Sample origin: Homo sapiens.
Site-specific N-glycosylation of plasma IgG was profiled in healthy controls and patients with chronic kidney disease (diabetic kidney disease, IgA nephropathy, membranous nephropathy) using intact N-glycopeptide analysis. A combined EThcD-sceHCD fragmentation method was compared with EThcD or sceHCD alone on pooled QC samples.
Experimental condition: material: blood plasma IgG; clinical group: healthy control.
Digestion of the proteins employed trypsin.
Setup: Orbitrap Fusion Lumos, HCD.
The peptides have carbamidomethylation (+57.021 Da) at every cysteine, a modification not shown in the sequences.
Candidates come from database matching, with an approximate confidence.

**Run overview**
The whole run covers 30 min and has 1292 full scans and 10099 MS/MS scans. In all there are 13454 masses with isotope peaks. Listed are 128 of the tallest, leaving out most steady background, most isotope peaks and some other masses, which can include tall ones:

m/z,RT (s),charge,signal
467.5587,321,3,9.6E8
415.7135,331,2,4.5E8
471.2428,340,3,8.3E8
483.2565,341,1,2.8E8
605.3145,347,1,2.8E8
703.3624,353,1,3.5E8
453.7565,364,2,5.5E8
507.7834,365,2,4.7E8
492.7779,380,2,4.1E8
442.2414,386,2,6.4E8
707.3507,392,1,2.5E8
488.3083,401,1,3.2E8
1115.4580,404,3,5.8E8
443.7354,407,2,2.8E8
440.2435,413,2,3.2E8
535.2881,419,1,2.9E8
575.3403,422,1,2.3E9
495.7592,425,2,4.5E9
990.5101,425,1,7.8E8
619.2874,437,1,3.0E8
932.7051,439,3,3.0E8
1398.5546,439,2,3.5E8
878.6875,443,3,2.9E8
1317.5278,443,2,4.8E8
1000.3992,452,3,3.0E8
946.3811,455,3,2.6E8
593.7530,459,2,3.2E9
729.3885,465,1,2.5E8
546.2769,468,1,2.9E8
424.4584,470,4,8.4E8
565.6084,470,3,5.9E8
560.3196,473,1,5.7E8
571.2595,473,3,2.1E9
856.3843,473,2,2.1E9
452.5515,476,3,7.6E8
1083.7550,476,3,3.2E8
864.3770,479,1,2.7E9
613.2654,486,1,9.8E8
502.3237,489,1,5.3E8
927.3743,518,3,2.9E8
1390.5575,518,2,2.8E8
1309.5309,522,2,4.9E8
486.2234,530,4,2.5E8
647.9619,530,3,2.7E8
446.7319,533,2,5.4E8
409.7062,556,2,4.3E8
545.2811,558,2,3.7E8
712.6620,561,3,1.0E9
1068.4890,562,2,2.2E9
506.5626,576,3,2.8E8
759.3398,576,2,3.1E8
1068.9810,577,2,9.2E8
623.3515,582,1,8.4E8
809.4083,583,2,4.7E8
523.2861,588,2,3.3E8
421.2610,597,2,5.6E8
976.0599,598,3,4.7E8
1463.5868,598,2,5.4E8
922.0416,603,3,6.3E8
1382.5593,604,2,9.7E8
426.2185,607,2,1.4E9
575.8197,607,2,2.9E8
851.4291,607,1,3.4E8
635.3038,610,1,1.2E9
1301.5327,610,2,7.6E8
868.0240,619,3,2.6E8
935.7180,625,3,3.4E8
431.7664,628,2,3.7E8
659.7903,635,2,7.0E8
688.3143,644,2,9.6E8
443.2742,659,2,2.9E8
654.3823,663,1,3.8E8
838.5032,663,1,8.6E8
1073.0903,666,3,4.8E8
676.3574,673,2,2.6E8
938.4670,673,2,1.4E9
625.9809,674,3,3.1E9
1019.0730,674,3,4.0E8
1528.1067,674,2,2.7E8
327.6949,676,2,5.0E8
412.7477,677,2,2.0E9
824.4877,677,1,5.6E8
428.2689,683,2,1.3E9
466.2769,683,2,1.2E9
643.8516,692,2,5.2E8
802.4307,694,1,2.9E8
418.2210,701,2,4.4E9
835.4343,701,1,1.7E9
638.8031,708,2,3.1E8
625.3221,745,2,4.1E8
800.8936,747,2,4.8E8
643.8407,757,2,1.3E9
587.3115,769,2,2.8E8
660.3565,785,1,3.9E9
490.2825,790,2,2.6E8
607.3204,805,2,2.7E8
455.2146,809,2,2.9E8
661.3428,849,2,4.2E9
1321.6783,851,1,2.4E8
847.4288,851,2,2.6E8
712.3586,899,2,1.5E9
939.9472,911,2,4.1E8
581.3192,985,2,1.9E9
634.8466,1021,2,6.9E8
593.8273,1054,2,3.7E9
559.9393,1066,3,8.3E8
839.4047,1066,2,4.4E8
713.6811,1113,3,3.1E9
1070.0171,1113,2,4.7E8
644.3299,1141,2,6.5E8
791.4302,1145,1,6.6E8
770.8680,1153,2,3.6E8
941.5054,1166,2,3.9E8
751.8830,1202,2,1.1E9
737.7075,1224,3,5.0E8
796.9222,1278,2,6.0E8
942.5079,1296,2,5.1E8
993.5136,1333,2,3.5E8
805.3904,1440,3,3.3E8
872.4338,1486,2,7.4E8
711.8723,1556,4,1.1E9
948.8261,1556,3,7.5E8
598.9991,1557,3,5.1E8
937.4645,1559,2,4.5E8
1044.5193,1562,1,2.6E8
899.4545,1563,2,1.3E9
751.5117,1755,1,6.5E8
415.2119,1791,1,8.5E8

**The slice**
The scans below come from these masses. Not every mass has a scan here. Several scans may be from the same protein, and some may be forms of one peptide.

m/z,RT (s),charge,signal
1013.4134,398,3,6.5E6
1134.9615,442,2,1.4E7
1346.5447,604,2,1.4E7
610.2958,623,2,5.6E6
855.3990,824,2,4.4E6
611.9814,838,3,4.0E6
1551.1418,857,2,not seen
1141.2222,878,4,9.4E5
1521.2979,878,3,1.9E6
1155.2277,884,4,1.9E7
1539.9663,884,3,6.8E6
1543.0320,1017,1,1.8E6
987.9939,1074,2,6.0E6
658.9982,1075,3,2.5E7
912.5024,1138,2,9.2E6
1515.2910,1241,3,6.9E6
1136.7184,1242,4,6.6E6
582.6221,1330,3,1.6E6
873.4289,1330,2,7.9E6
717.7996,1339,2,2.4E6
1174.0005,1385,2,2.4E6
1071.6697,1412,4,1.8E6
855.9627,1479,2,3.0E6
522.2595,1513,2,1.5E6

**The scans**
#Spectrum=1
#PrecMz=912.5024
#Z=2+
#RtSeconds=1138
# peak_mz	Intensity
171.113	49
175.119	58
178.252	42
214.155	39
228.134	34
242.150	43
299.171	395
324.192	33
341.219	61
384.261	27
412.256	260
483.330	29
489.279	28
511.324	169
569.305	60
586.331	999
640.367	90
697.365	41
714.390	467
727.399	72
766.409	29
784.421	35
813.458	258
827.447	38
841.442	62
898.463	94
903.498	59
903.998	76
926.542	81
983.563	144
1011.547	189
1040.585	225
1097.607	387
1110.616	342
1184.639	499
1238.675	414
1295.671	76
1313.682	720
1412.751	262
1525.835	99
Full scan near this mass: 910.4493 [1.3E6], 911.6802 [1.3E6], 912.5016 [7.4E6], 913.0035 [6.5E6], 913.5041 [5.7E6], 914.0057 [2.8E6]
ID: RRQTGQAYYAILLNR picked at isotope +1 (confidence 25%)
Annotation:
  175.119 y1
  727.399 b6
  903.498 precursor-NH3^2
  903.998 precursor-NH3^2+i

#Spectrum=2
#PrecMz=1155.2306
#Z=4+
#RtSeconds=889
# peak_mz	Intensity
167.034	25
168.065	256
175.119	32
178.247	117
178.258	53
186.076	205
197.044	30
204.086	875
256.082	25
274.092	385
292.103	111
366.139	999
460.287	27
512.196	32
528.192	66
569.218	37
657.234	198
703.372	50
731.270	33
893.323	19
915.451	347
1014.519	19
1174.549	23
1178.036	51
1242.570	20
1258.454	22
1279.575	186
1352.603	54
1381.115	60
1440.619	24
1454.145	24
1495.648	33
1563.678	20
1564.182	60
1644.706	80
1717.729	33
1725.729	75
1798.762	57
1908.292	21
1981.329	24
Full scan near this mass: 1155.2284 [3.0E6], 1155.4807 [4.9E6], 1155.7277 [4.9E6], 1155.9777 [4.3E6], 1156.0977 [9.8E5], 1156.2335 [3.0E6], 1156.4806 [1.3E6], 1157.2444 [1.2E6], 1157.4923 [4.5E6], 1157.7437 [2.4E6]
ID: GLTFQQN(HexNAc5Hex5Fuc1NeuAc1)ASSM(ox)CVPDQDTAIR (confidence 90%)
Source protein: Immunoglobulin heavy constant mu (IGHM, P01871) (or a close relative)
Annotation:
  175.119 y1
  460.287 y4
  703.372 y6
  915.451 y8
  1014.519 y9
  1174.549 y10
  1495.648 y13
  1440.619 b13
  168.065 HexNAc-2H2O oxonium
  186.076 HexNAc-H2O oxonium
  204.086 HexNAc oxonium
  274.092 NeuAc-H2O oxonium
  292.103 NeuAc oxonium
  366.139 HexHexNAc oxonium
  512.196 HexHexNAcFuc oxonium
  528.192 Hex2HexNAc oxonium
  657.234 HexHexNAcNeuAc oxonium
  1178.036 Y0^2
  1279.575 Y1^2
  1352.603 Y1+Fuc^2
  1381.115 Y2^2
  1454.145 Y2+Fuc^2

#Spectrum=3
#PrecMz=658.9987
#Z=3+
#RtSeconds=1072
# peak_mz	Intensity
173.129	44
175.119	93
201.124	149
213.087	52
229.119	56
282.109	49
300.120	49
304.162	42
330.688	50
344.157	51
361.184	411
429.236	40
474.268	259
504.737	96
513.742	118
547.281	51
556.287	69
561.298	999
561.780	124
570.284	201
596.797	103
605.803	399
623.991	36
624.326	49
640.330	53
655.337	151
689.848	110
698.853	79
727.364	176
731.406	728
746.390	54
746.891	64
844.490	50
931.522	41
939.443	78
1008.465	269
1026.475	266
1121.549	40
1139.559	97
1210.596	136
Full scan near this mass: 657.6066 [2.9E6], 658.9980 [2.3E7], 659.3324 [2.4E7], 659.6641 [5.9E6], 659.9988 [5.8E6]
ID: GDIVMTQSPDSLAVSLGER (confidence 99%)
Source protein: Immunoglobulin kappa variable 4-1 (IGKV4-1, P06312)
Annotation:
  175.119 y1
  304.162 y2
  361.184 y3
  474.268 y4
  561.298 y5
  330.688 y6^2
  731.406 y7
  844.490 y8
  931.522 y9
  344.157 y3-NH3
  173.129 int(SL-CO)
  201.124 int(SL)
  213.087 int(PD)
  229.119 int(DI)
  282.109 int(SPD-H2O)
  300.120 int(SPD)

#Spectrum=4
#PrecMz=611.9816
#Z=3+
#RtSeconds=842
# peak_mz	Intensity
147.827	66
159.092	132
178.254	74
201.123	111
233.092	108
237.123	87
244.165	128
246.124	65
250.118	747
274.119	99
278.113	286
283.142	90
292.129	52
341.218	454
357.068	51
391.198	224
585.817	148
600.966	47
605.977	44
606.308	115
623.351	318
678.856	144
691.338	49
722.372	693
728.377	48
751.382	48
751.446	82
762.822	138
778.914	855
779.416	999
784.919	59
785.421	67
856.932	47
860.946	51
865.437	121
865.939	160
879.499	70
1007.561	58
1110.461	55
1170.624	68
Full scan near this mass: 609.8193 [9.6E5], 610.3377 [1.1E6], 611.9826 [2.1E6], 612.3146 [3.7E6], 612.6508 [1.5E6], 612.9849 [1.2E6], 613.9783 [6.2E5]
ID: NYLAW(ox)YQQKPGQPPK (confidence 45%)
Source protein: Immunoglobulin kappa variable 4-1 (IGKV4-1, P06312), if the peptide is right
Annotation:
  244.165 y2
  341.218 y3
  623.351 y6
  751.446 y7
  879.499 y8
  1007.561 y9
  1170.624 y10
  585.817 y10^2
  722.372 y12^2
  778.914 y13^2
  278.113 b2
  391.198 b3
  250.118 a2
  605.977 precursor-H2O^3
  246.124 int(AW(ox)-CO)
  274.119 int(AW(ox))
  283.142 int(PGQ)
  292.129 int(YQ)
  159.092 W immonium
  779.416 y13^2+i

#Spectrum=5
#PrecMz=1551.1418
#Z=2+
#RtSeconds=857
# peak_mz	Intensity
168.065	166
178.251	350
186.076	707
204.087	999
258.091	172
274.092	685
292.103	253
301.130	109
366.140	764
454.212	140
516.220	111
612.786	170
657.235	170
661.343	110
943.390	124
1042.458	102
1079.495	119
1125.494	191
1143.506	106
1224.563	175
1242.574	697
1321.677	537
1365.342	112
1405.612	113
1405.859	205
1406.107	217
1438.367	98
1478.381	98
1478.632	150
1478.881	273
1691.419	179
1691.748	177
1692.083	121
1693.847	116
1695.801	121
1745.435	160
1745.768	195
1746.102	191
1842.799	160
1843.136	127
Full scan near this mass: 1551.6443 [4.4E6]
ID: unidentified

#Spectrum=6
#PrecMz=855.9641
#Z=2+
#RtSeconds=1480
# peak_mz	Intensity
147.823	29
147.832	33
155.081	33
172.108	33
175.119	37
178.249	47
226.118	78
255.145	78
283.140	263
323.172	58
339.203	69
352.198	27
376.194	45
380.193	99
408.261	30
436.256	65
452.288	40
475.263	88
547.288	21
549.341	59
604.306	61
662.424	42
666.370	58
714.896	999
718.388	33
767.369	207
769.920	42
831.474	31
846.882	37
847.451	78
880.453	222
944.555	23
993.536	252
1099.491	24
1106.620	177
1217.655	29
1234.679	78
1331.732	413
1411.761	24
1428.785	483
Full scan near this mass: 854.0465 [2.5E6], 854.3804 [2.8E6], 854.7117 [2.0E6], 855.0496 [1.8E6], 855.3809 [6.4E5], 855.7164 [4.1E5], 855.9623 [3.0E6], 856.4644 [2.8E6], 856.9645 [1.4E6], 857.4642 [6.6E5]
ID: PGQPPQLLIYEVSNR (confidence 99%)
Source protein: Immunoglobulin kappa variable 2D-29 (IGKV2D-29, A0A075B6S2)
Annotation:
  175.119 y1
  376.194 y3
  475.263 y4
  604.306 y5
  767.369 y6
  880.453 y7
  993.536 y8
  1106.620 y9
  1234.679 y10
  1331.732 y11
  666.370 y11^2
  1428.785 y12
  714.896 y12^2
  155.081 b2
  283.140 b3
  380.193 b4
  718.388 b7
  831.474 b8
  944.555 b9
  1217.655 y10-NH3
  1411.761 y12-NH3
  769.920 y13-H2O^2
  255.145 a3
  352.198 a4
  847.451 precursor-NH3^2
  226.118 int(QP)
  323.172 int(QPP)
  339.203 int(PQL)
  436.256 int(PPQL)
  452.288 int(PQLL)
  549.341 int(PPQLL)
  662.424 int(PPQLLI)

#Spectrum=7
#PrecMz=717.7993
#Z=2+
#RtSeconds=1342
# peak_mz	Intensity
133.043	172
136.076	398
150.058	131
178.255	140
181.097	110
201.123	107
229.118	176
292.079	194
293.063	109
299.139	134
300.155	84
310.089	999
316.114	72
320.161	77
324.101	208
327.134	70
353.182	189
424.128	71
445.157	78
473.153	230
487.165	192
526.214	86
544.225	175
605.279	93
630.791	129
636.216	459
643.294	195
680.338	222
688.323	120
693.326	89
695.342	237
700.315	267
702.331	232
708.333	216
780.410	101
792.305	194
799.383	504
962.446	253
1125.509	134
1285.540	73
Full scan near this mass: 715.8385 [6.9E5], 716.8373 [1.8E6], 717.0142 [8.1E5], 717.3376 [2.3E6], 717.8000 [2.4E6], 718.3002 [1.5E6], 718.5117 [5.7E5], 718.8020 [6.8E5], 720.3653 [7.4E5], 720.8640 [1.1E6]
ID: VEAEDVGVYYCM (confidence 99%)
Source protein: Immunoglobulin kappa variable 2D-29 (IGKV2D-29, A0A075B6S2) (or a close relative)
Annotation:
  150.058 y1
  310.089 y2
  473.153 y3
  636.216 y4
  792.305 y6
  229.118 b2
  300.155 b3
  544.225 b5
  643.294 b6
  700.315 b7
  799.383 b8
  962.446 b9
  1125.509 b10
  1285.540 b11
  292.079 y2-H2O
  526.214 b5-H2O
  201.123 a2
  299.139 int(YY-CO)
  316.114 int(AED)
  320.161 int(GVY)
  324.101 int(YC)
  327.134 int(YY)
  445.157 int(EAED)
  487.165 int(YYC)
  133.043 C(cam) immonium
  136.076 Y immonium

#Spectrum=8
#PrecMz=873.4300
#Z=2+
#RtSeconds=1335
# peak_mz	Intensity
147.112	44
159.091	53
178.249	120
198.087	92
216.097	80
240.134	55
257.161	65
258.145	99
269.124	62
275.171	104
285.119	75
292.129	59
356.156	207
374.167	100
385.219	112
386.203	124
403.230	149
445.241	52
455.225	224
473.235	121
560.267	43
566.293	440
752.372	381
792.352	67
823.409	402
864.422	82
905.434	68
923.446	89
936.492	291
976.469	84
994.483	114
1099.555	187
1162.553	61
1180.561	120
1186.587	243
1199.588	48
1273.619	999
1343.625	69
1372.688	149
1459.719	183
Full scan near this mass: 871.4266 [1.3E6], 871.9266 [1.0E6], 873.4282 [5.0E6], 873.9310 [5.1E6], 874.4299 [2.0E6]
ID: ASQSVSSYLAWYQQK (confidence 99%)
Source protein: Immunoglobulin kappa variable 3D-11 (IGKV3D-11, A0A0A0MRZ8) (or a close relative)
Annotation:
  147.112 y1
  275.171 y2
  403.230 y3
  566.293 y4
  752.372 y5
  823.409 y6
  936.492 y7
  1099.555 y8
  1186.587 y9
  1273.619 y10
  1372.688 y11
  1459.719 y12
  374.167 b4
  473.235 b5
  560.267 b6
  923.446 b9
  994.483 b10
  1180.561 b11
  1343.625 b12
  257.161 y2-H2O
  258.145 y2-NH3
  385.219 y3-H2O
  386.203 y3-NH3
  269.124 b3-H2O
  356.156 b4-H2O
  455.225 b5-H2O
  792.352 b8-H2O
  905.434 b9-H2O
  976.469 b10-H2O
  1162.553 b11-H2O
  445.241 a5
  864.422 precursor-H2O^2
  198.087 int(SQ-H2O)
  216.097 int(SQ)
  292.129 int(YQ)
  159.091 W immonium

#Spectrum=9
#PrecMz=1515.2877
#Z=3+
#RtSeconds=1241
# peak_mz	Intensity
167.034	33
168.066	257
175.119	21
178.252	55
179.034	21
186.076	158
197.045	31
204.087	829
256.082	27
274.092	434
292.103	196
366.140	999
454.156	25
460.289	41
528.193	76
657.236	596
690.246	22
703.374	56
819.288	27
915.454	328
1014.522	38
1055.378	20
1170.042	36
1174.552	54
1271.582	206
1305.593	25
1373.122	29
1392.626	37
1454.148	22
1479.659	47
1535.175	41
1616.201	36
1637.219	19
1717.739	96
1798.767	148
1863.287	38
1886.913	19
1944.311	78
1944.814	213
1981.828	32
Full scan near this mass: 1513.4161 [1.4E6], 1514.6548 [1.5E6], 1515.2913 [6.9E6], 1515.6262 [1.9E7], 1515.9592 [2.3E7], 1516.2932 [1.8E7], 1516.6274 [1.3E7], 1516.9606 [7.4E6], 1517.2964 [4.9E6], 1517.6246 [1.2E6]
ID: GLTFQQN(HexNAc4Hex5NeuAc2)ASSMCVPDQDTAIR (confidence 90%)
Source protein: Immunoglobulin heavy constant mu (IGHM, P01871) (or a close relative)
Annotation:
  175.119 y1
  460.289 y4
  703.374 y6
  915.454 y8
  1014.522 y9
  1174.552 y10
  1305.593 y11
  1392.626 y12
  1479.659 y13
  168.066 HexNAc-2H2O oxonium
  186.076 HexNAc-H2O oxonium
  204.087 HexNAc oxonium
  274.092 NeuAc-H2O oxonium
  292.103 NeuAc oxonium
  366.140 HexHexNAc oxonium
  528.193 Hex2HexNAc oxonium
  657.236 HexHexNAcNeuAc oxonium
  1170.042 Y0^2
  1271.582 Y1^2
  1373.122 Y2^2
  1454.148 Y3^2
  1535.175 Y4^2
  1616.201 Y5^2

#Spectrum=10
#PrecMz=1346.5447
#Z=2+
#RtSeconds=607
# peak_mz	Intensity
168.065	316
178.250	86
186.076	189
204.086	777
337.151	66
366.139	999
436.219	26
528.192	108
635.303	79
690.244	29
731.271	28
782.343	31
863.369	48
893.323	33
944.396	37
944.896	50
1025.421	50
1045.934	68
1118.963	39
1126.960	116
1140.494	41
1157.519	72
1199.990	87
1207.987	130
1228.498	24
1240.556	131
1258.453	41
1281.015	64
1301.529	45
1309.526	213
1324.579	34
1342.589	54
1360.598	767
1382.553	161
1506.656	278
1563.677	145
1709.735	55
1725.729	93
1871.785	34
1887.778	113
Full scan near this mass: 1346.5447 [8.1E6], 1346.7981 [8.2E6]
ID: unidentified

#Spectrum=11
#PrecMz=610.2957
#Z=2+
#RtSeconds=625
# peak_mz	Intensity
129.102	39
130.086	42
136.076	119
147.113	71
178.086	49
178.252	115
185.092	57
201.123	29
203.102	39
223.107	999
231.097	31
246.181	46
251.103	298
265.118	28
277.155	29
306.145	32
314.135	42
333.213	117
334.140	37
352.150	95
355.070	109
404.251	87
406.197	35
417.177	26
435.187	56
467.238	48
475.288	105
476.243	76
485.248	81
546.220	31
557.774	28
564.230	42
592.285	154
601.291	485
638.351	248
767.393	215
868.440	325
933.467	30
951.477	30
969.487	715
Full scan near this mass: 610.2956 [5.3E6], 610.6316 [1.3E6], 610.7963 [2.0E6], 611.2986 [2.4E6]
ID: SYTTEYAASVK (confidence 99%)
Source protein: Immunoglobulin heavy variable 3-72 (IGHV3-72, A0A0B4J1Y9)
Annotation:
  147.113 y1
  246.181 y2
  333.213 y3
  404.251 y4
  475.288 y5
  638.351 y6
  767.393 y7
  868.440 y8
  969.487 y9
  485.248 y9^2
  251.103 b2
  352.150 b3
  129.102 y1-H2O
  130.086 y1-NH3
  951.477 y9-H2O
  476.243 y9-H2O^2
  557.774 y10-H2O^2
  334.140 b3-H2O
  435.187 b4-H2O
  564.230 b5-H2O
  223.107 a2
  601.291 precursor-H2O^2
  185.092 int(TT-H2O)
  203.102 int(TT)
  231.097 int(TE)
  265.118 int(YT)
  306.145 int(YAA)
  136.076 Y immonium

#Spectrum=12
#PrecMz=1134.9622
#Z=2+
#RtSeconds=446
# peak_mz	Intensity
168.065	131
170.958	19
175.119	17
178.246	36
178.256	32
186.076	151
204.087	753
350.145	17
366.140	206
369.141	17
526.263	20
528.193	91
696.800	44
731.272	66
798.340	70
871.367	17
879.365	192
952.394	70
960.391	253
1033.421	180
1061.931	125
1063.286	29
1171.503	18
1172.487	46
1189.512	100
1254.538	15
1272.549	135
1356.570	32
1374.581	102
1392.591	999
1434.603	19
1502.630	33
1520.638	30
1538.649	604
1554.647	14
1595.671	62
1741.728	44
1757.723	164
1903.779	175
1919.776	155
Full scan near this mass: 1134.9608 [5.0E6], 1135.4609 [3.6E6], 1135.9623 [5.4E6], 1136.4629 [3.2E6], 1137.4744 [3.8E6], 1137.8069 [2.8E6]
ID: EEQFN(HexNAc3Hex3)STYR (confidence 90%)
Source protein: Immunoglobulin heavy constant gamma 4 (IGHG4, P01861)
Annotation:
  175.119 y1
  526.263 y4
  369.141 b3-H2O
  168.065 HexNAc-2H2O oxonium
  186.076 HexNAc-H2O oxonium
  204.087 HexNAc oxonium
  366.140 HexHexNAc oxonium
  528.193 Hex2HexNAc oxonium
  871.367 Y3^2
  952.394 Y4^2
  1033.421 Y5^2
  1741.728 Y3
  1903.779 Y4

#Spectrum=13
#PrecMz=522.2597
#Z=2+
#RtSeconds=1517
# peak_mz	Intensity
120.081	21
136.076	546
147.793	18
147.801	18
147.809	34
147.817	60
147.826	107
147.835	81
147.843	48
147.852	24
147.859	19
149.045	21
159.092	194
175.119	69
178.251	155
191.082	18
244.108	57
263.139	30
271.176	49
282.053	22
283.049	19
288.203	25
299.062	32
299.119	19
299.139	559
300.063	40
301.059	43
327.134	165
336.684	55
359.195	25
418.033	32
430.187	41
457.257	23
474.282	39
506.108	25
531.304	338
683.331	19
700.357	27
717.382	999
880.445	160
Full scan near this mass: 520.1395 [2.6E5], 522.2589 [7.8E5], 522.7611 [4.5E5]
ID: YYWGWIR (confidence 99%)
Source protein: Immunoglobulin heavy variable 4-39 (IGHV4-39, P01824) (or a close relative)
Annotation:
  175.119 y1
  288.203 y2
  474.282 y3
  531.304 y4
  717.382 y5
  359.195 y5^2
  880.445 y6
  327.134 b2
  271.176 y2-NH3
  457.257 y3-NH3
  700.357 y5-NH3
  299.139 a2
  244.108 int(WG)
  430.187 int(WGW)
  136.076 Y immonium
  159.092 W immonium

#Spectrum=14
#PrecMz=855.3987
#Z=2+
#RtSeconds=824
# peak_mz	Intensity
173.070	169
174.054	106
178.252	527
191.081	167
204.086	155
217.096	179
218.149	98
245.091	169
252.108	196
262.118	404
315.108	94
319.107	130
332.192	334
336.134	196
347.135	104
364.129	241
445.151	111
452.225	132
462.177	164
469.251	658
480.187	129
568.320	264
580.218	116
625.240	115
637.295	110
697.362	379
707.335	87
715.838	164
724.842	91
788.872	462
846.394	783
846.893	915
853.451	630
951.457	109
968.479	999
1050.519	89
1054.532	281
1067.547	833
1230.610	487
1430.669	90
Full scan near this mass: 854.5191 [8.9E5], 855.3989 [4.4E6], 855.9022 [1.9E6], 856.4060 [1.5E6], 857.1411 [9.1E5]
ID: FNW(diox)YVDGVEVHNAK (confidence 90%)
Source protein: Immunoglobulin gamma-1 heavy chain (P0DOX5) (or a close relative)
Annotation:
  218.149 y2
  332.192 y3
  469.251 y4
  568.320 y5
  697.362 y6
  853.451 y8
  968.479 y9
  1067.547 y10
  1230.610 y11
  724.842 y12^2
  262.118 b2
  480.187 b3
  452.225 y4-NH3
  951.457 y9-NH3
  1050.519 y10-NH3
  1430.669 y12-H2O
  715.838 y12-H2O^2
  245.091 b2-NH3
  462.177 b3-H2O
  625.240 b4-H2O
  846.394 precursor-H2O^2
  252.108 int(HN)
  846.893 precursor-H2O^2+i

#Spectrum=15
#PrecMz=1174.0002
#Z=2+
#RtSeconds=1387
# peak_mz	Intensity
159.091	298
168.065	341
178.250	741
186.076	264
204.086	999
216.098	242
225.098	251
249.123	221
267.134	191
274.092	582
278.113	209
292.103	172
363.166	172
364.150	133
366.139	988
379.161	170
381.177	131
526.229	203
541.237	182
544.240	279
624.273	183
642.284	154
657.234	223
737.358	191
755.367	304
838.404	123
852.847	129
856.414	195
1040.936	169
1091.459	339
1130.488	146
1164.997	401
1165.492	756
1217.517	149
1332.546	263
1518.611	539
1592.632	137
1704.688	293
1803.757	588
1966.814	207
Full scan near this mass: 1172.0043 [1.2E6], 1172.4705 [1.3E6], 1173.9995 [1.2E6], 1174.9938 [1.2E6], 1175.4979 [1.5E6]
ID: SHSTQTLTCNSDGEWVYNTF (confidence 99%)
Source protein: C4b-binding protein alpha chain (C4BPA, P04003)
Annotation:
  267.134 y2
  381.177 y3
  544.240 y4
  1592.632 y13
  225.098 b2
  541.237 b5
  642.284 b6
  755.367 b7
  856.414 b8
  1130.488 b10
  1217.517 b11
  1332.546 b12
  1518.611 b14
  1704.688 b15
  852.847 b15^2
  1803.757 b16
  1966.814 b17
  1040.936 b18^2
  1091.459 b19^2
  249.123 y2-H2O
  363.166 y3-H2O
  364.150 y3-NH3
  526.229 y4-H2O
  624.273 b6-H2O
  737.358 b7-H2O
  838.404 b8-H2O
  1164.997 precursor-H2O^2
  1165.492 precursor-NH3^2
  216.098 int(NT)
  278.113 int(YN)
  379.161 int(YNT)
  159.091 W immonium

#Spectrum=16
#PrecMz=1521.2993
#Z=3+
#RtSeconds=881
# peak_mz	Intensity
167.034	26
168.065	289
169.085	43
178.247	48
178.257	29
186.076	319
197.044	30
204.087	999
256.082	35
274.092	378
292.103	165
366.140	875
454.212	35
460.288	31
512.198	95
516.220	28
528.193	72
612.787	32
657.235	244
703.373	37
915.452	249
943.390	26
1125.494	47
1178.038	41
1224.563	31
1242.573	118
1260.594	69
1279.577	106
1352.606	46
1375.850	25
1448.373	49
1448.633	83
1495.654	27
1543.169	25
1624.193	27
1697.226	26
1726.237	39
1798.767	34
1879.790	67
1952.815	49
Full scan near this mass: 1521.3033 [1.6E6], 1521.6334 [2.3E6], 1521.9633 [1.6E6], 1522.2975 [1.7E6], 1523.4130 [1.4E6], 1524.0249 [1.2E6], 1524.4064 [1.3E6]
ID: GLTFQQNASSM(ox)CVPDQDTAIR plus an N-glycan near 2206 Da; its composition is open, taking the precursor as the M+1 isotope peak (confidence 90%)
Source protein: Immunoglobulin heavy constant mu (IGHM, P01871) (or a close relative)
Annotation:
  460.288 y4
  703.373 y6
  915.452 y8
  1495.654 y13
  168.065 HexNAc-2H2O oxonium
  186.076 HexNAc-H2O oxonium
  204.087 HexNAc oxonium
  274.092 NeuAc-H2O oxonium
  292.103 NeuAc oxonium
  366.140 HexHexNAc oxonium
  512.198 HexHexNAcFuc oxonium
  528.193 Hex2HexNAc oxonium
  657.235 HexHexNAcNeuAc oxonium
  1178.038 Y0^2
  1279.577 Y1^2
  1352.606 Y1+Fuc^2
  1543.169 Y4^2
  1624.193 Y5^2

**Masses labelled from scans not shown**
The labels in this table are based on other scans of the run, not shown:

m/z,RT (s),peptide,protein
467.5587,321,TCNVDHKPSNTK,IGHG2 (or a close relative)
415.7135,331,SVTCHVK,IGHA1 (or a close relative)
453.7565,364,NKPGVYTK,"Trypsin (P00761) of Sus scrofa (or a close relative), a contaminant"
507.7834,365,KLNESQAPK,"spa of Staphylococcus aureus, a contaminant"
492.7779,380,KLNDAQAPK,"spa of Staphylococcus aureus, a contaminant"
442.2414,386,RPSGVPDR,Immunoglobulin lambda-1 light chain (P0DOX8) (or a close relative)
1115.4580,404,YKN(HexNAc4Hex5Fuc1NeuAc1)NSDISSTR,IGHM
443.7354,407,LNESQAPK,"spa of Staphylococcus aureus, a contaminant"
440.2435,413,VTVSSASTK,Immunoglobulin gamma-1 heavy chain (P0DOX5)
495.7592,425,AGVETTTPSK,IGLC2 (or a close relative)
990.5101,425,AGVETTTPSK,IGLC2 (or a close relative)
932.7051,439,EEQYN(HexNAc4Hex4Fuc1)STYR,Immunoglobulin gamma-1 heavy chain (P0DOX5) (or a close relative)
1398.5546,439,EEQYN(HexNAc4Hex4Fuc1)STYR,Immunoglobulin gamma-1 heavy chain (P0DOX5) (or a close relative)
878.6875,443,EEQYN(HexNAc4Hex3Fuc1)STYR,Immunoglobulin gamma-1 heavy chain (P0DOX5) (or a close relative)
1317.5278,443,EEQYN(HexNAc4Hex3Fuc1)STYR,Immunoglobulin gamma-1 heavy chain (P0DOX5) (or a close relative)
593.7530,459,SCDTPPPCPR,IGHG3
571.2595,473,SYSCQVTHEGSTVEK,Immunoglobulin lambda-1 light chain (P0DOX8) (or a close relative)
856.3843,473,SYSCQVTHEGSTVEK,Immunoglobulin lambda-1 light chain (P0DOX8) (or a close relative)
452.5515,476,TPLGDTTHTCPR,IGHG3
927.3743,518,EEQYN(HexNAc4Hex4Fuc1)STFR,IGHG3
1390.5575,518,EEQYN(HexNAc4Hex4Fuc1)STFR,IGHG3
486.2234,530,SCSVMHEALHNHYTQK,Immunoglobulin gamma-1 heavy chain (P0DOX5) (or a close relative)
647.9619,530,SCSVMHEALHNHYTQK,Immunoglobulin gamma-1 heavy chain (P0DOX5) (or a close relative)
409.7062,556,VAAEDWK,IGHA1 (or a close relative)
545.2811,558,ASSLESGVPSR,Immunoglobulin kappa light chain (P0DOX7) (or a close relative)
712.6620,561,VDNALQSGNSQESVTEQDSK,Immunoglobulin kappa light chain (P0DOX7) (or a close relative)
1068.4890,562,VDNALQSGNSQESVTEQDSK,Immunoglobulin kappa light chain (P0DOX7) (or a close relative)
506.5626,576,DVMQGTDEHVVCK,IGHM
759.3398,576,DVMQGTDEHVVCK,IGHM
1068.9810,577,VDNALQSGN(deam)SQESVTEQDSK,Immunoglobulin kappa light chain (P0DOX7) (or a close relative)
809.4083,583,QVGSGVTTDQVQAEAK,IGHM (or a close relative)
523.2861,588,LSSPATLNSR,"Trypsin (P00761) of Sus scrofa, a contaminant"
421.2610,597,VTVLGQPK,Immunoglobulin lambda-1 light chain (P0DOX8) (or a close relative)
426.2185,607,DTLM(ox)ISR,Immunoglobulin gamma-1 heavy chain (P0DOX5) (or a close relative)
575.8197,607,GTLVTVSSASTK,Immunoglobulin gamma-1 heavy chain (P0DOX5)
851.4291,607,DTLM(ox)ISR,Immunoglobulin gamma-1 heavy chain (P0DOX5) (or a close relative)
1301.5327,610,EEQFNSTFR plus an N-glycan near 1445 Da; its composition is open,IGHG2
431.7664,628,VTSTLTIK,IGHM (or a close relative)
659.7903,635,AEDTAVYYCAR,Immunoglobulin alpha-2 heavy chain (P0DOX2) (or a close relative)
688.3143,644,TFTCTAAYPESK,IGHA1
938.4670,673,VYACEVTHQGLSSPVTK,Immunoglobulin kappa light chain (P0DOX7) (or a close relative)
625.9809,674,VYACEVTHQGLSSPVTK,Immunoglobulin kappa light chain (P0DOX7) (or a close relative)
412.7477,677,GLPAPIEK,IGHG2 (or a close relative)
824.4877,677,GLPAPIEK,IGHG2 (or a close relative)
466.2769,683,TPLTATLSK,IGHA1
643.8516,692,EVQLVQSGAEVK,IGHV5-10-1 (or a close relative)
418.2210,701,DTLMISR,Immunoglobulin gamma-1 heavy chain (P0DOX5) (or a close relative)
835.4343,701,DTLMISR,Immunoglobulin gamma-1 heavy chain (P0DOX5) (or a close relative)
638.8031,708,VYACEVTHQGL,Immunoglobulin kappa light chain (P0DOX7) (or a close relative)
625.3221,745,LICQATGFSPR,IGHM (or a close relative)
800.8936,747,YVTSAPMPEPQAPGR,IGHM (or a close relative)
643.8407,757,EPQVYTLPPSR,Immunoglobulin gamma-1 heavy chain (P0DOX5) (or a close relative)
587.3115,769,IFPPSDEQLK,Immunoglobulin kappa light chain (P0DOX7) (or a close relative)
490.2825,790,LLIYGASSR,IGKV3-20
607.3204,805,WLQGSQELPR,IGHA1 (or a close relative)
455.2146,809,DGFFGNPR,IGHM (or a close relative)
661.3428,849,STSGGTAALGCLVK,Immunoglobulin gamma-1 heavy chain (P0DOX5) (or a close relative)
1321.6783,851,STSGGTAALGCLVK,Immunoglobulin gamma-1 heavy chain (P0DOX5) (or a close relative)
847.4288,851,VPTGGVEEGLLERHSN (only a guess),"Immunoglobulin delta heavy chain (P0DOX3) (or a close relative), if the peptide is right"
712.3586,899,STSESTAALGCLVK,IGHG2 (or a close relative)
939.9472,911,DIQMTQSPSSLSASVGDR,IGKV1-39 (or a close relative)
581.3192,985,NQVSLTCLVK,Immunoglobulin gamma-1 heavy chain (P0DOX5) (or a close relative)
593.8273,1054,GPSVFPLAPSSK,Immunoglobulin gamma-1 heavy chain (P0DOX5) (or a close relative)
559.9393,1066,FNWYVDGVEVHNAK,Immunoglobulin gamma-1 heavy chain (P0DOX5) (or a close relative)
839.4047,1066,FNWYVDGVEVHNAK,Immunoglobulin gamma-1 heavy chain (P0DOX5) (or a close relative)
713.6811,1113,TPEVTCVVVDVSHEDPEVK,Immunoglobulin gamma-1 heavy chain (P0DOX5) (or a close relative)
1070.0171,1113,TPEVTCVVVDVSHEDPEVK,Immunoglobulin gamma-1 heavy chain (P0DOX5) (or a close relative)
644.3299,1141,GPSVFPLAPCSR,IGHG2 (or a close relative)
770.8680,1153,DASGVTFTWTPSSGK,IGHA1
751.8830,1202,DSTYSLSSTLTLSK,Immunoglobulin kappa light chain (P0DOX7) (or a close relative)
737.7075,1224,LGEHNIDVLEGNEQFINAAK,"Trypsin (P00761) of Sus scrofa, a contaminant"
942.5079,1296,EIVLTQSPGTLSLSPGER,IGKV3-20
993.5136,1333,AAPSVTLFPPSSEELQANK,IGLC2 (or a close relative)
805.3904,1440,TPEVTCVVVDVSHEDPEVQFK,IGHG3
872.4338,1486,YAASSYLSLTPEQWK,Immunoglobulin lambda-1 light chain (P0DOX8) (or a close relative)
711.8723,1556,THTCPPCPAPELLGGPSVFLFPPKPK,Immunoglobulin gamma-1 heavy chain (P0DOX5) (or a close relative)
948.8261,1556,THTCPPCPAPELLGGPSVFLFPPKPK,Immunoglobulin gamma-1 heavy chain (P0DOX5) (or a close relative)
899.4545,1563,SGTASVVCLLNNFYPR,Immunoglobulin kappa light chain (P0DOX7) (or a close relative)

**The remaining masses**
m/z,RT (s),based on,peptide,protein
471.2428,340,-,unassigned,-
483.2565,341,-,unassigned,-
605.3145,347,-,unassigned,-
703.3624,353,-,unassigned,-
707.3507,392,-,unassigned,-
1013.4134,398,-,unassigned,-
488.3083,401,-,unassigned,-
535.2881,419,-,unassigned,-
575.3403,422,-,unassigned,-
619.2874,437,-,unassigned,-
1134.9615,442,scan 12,EEQFN(HexNAc3Hex3)STYR,IGHG4
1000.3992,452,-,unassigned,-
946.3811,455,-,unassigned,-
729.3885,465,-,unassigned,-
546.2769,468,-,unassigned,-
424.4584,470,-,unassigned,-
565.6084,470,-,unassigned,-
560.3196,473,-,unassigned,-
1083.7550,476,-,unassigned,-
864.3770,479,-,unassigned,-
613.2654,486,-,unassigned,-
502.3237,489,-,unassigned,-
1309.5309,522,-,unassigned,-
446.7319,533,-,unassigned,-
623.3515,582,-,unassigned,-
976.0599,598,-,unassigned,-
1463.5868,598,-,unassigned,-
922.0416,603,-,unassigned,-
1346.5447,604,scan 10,unassigned,-
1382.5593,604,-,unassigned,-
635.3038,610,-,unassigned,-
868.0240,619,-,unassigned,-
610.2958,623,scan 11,SYTTEYAASVK,IGHV3-72
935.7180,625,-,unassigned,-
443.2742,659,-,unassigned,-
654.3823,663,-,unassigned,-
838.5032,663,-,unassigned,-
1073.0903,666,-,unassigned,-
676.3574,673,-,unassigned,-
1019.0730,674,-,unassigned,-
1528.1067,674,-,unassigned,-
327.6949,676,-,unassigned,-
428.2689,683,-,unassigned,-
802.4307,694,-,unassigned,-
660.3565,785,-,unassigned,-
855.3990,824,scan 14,FNW(diox)YVDGVEVHNAK,Immunoglobulin gamma-1 heavy chain (P0DOX5) (or a close relative)
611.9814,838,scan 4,NYLAW(ox)YQQKPGQPPK (only a guess),"IGKV4-1, if the peptide is right"
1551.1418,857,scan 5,unassigned,-
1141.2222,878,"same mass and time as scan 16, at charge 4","GLTFQQNASSM(ox)CVPDQDTAIR with an N-glycan of about 2206 Da, composition not settled, taking the precursor as the M+1 isotope peak",IGHM (or a close relative)
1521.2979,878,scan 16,"GLTFQQNASSM(ox)CVPDQDTAIR, glycosylated (about 2206 Da of glycan, composition uncertain), taking the precursor as the M+1 isotope peak",IGHM (or a close relative)
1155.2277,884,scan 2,GLTFQQN(HexNAc5Hex5Fuc1NeuAc1)ASSM(ox)CVPDQDTAIR,IGHM (or a close relative)
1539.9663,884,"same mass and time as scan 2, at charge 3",GLTFQQN(HexNAc5Hex5Fuc1NeuAc1)ASSM(ox)CVPDQDTAIR,IGHM (or a close relative)
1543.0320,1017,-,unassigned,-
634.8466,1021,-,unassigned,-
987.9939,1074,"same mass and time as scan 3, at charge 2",GDIVMTQSPDSLAVSLGER,IGKV4-1
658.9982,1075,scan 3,GDIVMTQSPDSLAVSLGER,IGKV4-1
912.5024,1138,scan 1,RRQTGQAYYAILLNR picked at isotope +1 (only a guess),-
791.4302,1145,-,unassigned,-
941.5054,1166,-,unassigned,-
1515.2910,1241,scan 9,GLTFQQN(HexNAc4Hex5NeuAc2)ASSMCVPDQDTAIR,IGHM (or a close relative)
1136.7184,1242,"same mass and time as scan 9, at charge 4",GLTFQQN(HexNAc4Hex5NeuAc2)ASSMCVPDQDTAIR,IGHM (or a close relative)
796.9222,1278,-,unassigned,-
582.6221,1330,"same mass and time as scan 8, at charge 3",ASQSVSSYLAWYQQK,IGKV3D-11 (or a close relative)
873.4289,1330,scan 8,ASQSVSSYLAWYQQK,IGKV3D-11 (or a close relative)
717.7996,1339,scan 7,VEAEDVGVYYCM,IGKV2D-29 (or a close relative)
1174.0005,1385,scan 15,SHSTQTLTCNSDGEWVYNTF,C4BPA
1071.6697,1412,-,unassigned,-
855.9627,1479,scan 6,PGQPPQLLIYEVSNR,IGKV2D-29
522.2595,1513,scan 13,YYWGWIR,IGHV4-39 (or a close relative)
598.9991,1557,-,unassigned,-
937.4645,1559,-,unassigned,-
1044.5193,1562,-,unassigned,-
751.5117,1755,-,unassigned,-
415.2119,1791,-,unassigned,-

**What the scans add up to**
- Scans 6 and 7: 2 peptides of Immunoglobulin kappa variable 2D-29 (IGKV2D-29, A0A075B6S2). These scans cover residues 65-79 and 103-114 of its 120 residues. 1 of the peptides could also come from a close relative.